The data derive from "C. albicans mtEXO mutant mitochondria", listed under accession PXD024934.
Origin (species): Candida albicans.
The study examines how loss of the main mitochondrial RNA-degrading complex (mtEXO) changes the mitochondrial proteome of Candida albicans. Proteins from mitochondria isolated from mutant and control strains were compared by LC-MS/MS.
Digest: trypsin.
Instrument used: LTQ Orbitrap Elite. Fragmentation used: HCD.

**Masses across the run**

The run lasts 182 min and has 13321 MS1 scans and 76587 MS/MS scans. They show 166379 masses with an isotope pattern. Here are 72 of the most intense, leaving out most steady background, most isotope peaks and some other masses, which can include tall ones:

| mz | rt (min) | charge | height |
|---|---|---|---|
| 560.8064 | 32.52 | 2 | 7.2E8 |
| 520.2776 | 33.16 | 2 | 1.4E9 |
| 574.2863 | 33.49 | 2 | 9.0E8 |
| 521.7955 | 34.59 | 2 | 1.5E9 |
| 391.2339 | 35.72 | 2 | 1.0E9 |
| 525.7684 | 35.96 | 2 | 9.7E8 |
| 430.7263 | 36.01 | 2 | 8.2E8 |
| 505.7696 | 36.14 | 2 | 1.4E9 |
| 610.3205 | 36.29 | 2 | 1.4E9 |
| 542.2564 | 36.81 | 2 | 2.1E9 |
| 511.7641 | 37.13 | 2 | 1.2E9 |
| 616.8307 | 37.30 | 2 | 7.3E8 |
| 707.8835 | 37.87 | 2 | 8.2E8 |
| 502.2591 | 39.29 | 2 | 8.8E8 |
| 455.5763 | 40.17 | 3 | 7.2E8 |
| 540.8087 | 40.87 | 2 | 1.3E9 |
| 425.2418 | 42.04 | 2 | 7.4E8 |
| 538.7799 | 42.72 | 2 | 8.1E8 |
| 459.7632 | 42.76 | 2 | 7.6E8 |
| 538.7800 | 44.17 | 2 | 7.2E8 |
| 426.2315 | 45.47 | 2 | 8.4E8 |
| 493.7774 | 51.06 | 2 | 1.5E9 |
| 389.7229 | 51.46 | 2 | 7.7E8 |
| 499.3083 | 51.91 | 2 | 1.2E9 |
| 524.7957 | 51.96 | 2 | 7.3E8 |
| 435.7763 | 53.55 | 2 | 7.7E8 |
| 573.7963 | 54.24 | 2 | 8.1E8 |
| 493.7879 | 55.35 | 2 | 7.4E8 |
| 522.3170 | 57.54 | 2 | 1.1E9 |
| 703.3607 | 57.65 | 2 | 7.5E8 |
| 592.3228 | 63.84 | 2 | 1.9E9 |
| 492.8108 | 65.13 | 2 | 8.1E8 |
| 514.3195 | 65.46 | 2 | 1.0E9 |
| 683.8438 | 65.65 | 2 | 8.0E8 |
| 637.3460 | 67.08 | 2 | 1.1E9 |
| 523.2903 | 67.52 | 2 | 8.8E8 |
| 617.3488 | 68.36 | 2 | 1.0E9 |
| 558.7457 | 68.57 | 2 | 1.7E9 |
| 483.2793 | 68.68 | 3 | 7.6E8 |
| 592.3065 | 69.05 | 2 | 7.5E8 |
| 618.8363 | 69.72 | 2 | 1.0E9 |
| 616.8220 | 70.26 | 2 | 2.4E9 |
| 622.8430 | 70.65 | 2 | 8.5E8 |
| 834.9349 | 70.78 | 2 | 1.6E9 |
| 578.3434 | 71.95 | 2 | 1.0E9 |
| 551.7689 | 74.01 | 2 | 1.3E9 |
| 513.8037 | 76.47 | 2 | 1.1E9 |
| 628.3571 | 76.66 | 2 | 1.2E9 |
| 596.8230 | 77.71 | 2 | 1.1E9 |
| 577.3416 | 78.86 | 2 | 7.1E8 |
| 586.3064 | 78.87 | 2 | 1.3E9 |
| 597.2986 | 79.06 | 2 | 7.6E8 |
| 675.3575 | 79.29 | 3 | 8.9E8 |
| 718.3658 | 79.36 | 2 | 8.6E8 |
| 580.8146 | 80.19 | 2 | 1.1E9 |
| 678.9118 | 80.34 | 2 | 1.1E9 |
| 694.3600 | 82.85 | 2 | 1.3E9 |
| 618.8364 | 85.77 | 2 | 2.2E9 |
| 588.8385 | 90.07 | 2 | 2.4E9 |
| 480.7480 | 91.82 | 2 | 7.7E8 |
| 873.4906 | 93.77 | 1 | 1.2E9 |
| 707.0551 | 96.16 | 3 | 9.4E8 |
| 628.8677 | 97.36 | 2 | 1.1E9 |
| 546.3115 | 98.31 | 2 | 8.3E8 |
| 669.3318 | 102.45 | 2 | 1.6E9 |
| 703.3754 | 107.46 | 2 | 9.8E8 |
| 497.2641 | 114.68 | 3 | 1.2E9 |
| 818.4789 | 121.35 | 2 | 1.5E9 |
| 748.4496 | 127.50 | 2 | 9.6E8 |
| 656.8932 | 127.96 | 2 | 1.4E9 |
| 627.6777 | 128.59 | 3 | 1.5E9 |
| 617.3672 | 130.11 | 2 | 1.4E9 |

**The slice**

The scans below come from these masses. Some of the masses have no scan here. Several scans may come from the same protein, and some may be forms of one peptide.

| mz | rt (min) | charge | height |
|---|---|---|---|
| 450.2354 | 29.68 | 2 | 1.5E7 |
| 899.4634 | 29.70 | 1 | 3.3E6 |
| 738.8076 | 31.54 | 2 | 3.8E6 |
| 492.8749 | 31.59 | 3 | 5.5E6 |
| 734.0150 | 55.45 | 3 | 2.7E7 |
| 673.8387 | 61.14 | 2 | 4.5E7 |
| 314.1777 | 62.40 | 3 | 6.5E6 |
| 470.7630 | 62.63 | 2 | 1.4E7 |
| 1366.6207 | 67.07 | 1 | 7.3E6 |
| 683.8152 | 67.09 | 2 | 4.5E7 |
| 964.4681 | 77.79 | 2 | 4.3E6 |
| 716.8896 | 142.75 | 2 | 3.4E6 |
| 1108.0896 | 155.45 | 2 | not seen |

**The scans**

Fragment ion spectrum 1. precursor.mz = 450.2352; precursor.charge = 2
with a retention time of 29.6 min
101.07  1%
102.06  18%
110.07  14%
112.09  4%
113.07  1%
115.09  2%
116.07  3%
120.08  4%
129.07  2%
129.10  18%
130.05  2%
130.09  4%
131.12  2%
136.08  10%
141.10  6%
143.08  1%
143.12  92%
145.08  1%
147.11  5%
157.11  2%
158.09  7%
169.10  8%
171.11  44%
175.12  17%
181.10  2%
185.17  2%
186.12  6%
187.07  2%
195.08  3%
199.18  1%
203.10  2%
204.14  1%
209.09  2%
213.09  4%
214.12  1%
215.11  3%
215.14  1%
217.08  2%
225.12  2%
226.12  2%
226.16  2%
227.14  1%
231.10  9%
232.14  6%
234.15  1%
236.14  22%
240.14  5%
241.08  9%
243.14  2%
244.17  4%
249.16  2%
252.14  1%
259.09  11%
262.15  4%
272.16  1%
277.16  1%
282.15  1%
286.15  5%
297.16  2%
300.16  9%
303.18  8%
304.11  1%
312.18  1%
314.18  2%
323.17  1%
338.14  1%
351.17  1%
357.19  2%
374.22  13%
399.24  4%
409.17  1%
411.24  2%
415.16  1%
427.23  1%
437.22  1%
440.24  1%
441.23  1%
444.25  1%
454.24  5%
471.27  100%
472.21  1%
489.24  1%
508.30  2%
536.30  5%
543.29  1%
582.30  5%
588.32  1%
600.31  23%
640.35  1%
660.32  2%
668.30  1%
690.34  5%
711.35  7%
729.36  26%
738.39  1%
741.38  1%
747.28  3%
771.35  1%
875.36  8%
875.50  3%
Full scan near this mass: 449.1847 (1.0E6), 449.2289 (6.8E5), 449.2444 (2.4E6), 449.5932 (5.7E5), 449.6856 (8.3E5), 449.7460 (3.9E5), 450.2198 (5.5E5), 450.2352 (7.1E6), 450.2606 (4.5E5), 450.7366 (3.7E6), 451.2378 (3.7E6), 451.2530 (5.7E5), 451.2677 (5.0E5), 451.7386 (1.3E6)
Assignment: GLEEPAAGR
Estimated probability: 99%
Peak identities:
101.07	int AG-CO
102.06	immonium E
112.09	immonium R-NH3
115.09	int AA-CO
129.07	int AG
141.10	int PA-CO
143.08	int AA
143.12	a2
157.11	y1-H2O
158.09	y1-NH3
169.10	int PA
171.11	b2
175.12	y1
215.11	y2-NH3
215.14	int LE-CO
225.12	int LE-H2O
231.10	int EE-CO
232.14	y2
236.14	y5^2+
240.14	int PAA
241.08	int EE-H2O
243.14	int LE
259.09	int EE
272.16	a3
282.15	b3-H2O
286.15	y3-NH3
297.16	int PAAG
300.16	b3
303.18	y3
357.19	y4-NH3
374.22	y4
441.23	precursor-H2O^2+
454.24	y5-NH3
471.27	y5
582.30	y6-H2O
600.31	y6
711.35	y7-H2O
729.36	y7

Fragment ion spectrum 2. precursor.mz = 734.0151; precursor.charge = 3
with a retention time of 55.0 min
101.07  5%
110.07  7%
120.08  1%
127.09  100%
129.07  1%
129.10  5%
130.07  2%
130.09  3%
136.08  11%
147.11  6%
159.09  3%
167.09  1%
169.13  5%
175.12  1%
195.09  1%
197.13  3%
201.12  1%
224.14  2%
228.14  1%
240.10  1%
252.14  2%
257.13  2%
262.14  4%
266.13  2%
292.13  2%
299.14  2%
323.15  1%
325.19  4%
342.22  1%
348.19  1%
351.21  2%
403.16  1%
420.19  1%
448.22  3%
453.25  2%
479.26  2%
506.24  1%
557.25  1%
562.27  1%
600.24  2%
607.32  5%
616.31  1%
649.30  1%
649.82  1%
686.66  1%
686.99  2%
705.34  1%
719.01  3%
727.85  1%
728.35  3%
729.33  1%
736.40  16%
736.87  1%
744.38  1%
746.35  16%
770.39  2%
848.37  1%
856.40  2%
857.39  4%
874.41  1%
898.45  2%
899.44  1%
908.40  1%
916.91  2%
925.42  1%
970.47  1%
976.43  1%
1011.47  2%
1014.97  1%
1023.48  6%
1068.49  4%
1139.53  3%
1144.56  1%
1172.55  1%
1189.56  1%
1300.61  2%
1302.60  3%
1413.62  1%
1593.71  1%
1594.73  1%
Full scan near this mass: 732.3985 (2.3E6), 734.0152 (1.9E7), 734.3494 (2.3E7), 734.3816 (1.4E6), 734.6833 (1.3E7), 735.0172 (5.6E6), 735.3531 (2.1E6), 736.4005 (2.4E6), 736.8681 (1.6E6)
Assignment: no peptide assigned

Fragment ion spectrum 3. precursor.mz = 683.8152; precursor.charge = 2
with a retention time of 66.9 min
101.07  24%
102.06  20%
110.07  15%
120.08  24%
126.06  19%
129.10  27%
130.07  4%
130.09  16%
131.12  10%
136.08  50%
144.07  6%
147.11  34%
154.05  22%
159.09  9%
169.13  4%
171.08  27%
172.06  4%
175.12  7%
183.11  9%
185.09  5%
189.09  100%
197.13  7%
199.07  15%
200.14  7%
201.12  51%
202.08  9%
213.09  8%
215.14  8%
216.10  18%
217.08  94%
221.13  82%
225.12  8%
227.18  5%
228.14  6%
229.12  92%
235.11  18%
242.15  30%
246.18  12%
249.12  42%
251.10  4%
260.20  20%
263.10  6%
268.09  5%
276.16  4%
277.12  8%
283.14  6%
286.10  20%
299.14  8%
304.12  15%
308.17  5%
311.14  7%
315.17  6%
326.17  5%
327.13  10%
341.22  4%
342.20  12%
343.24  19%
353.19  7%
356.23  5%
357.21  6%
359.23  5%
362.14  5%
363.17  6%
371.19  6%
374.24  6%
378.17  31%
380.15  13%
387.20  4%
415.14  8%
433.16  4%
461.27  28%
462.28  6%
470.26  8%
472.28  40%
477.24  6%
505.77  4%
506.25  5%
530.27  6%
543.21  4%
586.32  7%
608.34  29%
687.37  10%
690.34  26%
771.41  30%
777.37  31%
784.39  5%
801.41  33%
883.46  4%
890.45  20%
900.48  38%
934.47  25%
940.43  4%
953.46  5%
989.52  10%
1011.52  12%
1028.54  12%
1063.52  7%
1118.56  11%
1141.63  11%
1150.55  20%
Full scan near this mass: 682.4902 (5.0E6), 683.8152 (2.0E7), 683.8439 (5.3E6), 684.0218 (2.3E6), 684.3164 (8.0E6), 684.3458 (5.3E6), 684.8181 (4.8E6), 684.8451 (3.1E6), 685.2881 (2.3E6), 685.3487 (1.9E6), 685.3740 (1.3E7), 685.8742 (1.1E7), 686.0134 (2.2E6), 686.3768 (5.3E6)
Assignment: SESEYYFSQVK
Estimated probability: 99%
Peak identities:
101.07	immonium Q
102.06	immonium E
120.08	immonium F
129.10	y1-H2O
130.09	y1-NH3
136.08	immonium Y
147.11	y1
189.09	a2
199.07	b2-H2O
217.08	b2
246.18	y2
286.10	b3-H2O
304.12	b3
315.17	int SQV
356.23	y3-H2O
357.21	y3-NH3
362.14	int SEY-H2O
363.17	int FSQ
374.24	y3
380.15	int SEY
433.16	b4
461.27	y4
543.21	int SEYY
608.34	y5
771.41	y6
934.47	y7
1063.52	y8
1150.55	y9
Likely interfering peptide: TFEVISPSTEEK (2+), giving b2 249.12, y2 276.16, b3 378.17, b4 477.24, y4 506.25, y6 690.34, y7 777.37, y8 890.45, y9 989.52, y10 1118.56

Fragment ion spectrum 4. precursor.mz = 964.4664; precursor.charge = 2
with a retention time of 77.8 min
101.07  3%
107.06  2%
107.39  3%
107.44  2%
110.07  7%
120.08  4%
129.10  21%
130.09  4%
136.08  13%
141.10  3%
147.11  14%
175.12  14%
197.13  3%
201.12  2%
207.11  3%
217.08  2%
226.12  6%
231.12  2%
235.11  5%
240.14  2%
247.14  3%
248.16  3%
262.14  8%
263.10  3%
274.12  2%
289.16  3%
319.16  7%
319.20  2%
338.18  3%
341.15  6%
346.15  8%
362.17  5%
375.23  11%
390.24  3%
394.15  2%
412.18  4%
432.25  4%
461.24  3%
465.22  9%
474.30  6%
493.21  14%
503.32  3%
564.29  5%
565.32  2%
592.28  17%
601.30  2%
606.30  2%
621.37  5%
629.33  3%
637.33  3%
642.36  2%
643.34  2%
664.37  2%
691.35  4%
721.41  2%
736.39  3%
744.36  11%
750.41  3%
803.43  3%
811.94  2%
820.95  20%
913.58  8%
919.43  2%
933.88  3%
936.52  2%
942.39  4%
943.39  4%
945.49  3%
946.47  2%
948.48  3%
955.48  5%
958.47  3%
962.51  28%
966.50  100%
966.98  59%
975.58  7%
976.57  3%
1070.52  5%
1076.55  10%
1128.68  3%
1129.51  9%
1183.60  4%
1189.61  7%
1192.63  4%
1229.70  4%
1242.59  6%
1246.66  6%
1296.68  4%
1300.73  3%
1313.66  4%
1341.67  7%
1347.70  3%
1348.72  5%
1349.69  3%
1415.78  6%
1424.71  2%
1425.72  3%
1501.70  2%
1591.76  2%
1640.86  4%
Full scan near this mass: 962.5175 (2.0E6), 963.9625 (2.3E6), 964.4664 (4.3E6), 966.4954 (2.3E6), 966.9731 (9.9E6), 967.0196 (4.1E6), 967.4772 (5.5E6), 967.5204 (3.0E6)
Assignment: YATDETGLNPGSGVYLNR picked at isotope +1
Estimated probability: 99%
Peak identities:
136.08	immonium Y
175.12	y1
207.11	a2
235.11	b2
289.16	y2
565.32	y4
664.37	y5
721.41	y6
945.49	y9-NH3
962.51	y9
1076.55	y10
1246.66	y12
1347.70	y13
1591.76	y15

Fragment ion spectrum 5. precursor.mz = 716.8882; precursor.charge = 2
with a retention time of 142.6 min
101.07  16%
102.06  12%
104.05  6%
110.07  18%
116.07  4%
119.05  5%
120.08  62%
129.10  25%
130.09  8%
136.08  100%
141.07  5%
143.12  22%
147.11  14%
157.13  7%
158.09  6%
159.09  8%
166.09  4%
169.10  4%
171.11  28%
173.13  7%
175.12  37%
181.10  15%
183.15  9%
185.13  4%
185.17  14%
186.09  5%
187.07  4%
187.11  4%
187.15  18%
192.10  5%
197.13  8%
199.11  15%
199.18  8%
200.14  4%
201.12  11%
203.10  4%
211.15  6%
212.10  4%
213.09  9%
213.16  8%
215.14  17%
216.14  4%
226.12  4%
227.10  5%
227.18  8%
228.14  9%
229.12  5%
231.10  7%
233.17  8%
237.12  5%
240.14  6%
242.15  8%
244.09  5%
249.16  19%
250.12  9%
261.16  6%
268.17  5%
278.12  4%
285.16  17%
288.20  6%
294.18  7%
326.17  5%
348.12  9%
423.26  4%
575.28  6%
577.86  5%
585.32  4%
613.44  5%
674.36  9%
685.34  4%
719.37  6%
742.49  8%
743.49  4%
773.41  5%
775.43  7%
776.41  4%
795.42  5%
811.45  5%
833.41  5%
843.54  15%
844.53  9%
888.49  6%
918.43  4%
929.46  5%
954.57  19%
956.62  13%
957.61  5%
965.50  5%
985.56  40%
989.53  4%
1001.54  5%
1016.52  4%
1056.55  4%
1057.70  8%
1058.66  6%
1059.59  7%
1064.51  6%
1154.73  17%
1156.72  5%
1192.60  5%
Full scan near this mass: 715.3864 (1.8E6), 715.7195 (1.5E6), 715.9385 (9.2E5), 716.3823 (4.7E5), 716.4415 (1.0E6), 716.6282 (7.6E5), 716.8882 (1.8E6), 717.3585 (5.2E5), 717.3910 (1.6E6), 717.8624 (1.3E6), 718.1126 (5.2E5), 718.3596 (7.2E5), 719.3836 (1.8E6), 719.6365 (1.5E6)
Assignment: GLNYPIMNLLER
Estimated probability: 99%
Peak identities:
102.06	immonium E
104.05	immonium M
136.08	immonium Y
143.12	a2
158.09	y1-NH3
171.11	b2
175.12	y1
285.16	b3
775.43	y6
888.49	y7
985.56	y8
1016.52	b9

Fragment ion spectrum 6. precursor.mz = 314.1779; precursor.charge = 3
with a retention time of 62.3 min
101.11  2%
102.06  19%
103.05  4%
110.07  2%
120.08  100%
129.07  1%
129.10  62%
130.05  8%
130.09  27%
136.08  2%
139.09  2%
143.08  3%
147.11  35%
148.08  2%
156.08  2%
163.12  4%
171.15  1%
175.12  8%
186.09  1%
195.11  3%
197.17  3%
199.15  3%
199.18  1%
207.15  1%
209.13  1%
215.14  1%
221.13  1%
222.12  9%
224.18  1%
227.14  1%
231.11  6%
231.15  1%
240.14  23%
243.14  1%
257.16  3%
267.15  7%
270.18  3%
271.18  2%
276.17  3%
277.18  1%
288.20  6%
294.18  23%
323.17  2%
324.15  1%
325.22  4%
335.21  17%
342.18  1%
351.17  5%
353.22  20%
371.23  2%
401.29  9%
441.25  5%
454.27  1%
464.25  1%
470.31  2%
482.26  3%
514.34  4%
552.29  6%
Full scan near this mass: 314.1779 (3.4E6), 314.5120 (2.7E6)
Assignment: EKLEFFK
Estimated probability: 98%
Peak identities:
101.11	immonium K
102.06	a1
120.08	immonium F
129.10	y1-H2O
130.09	y1-NH3
147.11	y1
215.14	int LE-CO
221.13	y3^2+
240.14	b2-H2O
243.14	int LE
276.17	y2-H2O
294.18	y2
353.22	b3-H2O
371.23	b3
441.25	y3
482.26	b4-H2O
552.29	y4-H2O

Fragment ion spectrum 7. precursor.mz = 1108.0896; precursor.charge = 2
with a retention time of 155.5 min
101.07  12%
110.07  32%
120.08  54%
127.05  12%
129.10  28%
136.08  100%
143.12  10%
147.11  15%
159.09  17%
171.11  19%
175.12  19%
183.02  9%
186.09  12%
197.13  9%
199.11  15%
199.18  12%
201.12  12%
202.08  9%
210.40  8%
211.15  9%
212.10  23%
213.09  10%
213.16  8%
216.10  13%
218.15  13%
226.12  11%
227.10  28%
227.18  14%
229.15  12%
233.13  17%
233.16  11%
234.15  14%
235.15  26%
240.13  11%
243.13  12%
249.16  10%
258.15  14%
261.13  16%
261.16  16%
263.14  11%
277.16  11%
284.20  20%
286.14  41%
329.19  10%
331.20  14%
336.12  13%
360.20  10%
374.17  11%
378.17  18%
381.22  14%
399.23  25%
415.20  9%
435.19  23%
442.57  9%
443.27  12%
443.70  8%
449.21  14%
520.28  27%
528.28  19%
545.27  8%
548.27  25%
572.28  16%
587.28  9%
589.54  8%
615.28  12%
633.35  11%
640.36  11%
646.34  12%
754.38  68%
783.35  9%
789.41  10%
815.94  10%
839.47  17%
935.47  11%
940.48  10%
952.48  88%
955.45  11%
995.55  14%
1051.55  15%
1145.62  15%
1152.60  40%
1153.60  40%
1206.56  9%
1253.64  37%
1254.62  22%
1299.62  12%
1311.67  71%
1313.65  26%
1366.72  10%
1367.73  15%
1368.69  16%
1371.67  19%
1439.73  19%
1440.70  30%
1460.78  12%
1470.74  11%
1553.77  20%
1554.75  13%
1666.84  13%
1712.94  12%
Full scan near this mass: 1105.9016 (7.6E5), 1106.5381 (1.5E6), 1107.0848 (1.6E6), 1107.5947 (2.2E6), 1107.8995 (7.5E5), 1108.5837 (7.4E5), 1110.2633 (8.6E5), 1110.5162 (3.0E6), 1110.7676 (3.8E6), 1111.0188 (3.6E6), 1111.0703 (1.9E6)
Assignment: YVDGIILGAPYVPTPEFFSK picked at isotope +2
Estimated probability: 98%
Peak identities:
120.08	immonium F
129.10	y1-H2O
136.08	immonium Y
147.11	y1
226.12	int GAP
234.15	y2
235.15	a2
263.14	b2
284.20	int GII
286.14	int DGI
360.20	int PYV
374.17	int PEF
378.17	b3
381.22	y3
399.23	int DGII
435.19	b4
520.28	a5
528.28	y4
548.27	b5
572.28	int PTPEF
754.38	y6
952.48	y8
1051.55	y9
1311.67	y11
1439.73	y13

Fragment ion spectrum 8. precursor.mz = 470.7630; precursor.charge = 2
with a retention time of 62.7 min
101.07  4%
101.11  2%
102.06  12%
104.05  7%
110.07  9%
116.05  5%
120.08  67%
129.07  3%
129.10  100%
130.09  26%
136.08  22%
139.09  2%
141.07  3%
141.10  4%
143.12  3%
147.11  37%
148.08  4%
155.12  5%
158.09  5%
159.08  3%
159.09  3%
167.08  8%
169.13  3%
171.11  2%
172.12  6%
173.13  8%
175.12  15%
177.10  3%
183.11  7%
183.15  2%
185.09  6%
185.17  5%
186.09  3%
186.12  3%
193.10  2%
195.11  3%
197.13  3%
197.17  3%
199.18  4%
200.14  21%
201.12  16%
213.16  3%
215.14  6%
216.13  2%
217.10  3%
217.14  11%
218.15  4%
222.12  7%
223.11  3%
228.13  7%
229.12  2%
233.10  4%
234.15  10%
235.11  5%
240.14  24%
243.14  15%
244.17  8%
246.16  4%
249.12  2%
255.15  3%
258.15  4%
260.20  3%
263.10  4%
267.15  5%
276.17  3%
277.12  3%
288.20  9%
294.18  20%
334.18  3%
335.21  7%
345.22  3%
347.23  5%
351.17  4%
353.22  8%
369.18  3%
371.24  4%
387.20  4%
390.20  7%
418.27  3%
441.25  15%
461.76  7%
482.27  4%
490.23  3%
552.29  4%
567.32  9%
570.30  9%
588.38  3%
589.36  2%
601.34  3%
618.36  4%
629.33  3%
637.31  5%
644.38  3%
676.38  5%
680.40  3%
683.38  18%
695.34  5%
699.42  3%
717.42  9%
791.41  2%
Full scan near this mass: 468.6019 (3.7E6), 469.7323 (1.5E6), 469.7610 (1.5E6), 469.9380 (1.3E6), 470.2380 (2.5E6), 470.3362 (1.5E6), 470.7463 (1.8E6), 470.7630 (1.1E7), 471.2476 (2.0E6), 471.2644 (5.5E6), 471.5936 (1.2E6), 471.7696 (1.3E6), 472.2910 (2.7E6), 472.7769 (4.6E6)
The same neutral mass as scan 6, at another charge and at about the same time. Shared peaks include that scan's y1, y2 and y3.
Assignment: EKLEFFK
Estimated probability: 98%
Peak identities:
101.11	immonium K
102.06	a1
120.08	immonium F
129.10	y1-H2O
130.09	y1-NH3
147.11	y1
240.14	b2-H2O
258.15	b2
276.17	y2-H2O
294.18	y2
353.22	b3-H2O
390.20	int LEF
441.25	y3
461.76	precursor-H2O^2+
482.27	b4-H2O
552.29	y4-H2O
570.30	y4
629.33	b5-H2O
683.38	y5

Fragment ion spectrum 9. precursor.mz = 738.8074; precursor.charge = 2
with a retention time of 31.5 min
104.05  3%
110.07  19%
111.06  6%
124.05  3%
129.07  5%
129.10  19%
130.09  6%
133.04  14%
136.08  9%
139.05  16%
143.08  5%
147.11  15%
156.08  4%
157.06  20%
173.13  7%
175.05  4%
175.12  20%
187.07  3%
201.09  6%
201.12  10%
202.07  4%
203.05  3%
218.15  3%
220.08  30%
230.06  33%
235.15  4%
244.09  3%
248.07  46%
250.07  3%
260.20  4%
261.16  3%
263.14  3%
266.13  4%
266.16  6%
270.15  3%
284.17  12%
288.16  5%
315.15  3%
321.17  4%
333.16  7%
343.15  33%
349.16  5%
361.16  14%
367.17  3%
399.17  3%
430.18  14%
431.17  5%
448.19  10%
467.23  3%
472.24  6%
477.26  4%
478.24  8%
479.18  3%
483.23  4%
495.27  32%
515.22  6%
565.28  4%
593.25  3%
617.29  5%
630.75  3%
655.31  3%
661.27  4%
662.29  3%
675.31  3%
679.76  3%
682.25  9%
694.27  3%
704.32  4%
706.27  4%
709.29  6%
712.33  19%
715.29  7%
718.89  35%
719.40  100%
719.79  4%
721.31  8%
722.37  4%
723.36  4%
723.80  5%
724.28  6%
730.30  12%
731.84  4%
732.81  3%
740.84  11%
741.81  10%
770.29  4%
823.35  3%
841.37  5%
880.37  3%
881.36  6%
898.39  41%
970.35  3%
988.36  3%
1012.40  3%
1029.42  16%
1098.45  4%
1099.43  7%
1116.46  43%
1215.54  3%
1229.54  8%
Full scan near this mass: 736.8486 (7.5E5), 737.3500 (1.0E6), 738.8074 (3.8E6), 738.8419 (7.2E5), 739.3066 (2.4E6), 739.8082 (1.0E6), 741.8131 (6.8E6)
Assignment: C[Carbamidomethyl]SISMGEGC[Carbamidomethyl]PNHK
Estimated probability: 99%
Peak identities:
104.05	immonium M
110.07	immonium H
129.10	y1-H2O
130.09	y1-NH3
133.04	a1
147.11	y1
173.13	int SI-CO
187.07	int GE
201.12	int SI
220.08	a2
230.06	b2-H2O
244.09	int GEG
248.07	b2
266.16	y2-H2O
270.15	int SIS-H2O
284.17	y2
288.16	int SIS
333.16	a3
343.15	b3-H2O
349.16	int PNH
361.16	b3
430.18	b4-H2O
448.19	b4
477.26	y4-H2O
478.24	y4-NH3
495.27	y4
515.22	y9^2+
655.31	y5
712.33	y6
730.30	precursor-NH3^2+
823.35	y7-H2O
841.37	y7
880.37	y8-H2O
881.36	y8-NH3
898.39	y8
1012.40	y9-NH3
1029.42	y9
1098.45	y10-H2O
1099.43	y10-NH3
1116.46	y10
1229.54	y11

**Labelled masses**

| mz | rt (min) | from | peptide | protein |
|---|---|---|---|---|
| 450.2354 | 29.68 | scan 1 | GLEEPAAGR | CCC1 |
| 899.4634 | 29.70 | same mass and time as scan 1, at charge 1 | GLEEPAAGR | CCC1 |
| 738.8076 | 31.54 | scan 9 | C[Carbamidomethyl]SISMGEGC[Carbamidomethyl]PNHK | CCC1 |
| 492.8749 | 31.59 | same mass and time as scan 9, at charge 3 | C[Carbamidomethyl]SISMGEGC[Carbamidomethyl]PNHK | CCC1 |
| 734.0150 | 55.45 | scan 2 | unknown | - |
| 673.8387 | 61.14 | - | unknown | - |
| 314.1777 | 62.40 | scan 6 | EKLEFFK | CCC1 |
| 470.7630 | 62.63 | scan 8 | EKLEFFK | CCC1 |
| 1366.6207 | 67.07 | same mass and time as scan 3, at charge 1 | SESEYYFSQVK | CCC1 |
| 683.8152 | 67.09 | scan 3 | SESEYYFSQVK | CCC1 |
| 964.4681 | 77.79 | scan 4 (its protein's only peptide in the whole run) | YATDETGLNPGSGVYLNR picked at isotope +1 | MUQ1 (rests on one peptide) |
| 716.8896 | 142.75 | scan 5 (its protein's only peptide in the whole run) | GLNYPIMNLLER | MUQ1 (rests on one peptide) |
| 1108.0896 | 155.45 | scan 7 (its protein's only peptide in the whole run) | YVDGIILGAPYVPTPEFFSK picked at isotope +2 | MUQ1 (rests on one peptide) |

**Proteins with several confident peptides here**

- Scans 1, 3, 6, 8 and 9: 4 peptides of Ccc1p (CCC1, Q59SS1). These scans cover residues 148-158, 160-166, 213-221 and 273-285 of its 312 residues.
- Scans 4, 5 and 7: 3 peptides of ethanolamine-phosphate cytidylyltransferase (MUQ1, A0A1D8PG14). These scans cover residues 172-189, 252-263 and 272-291 of its 372 residues.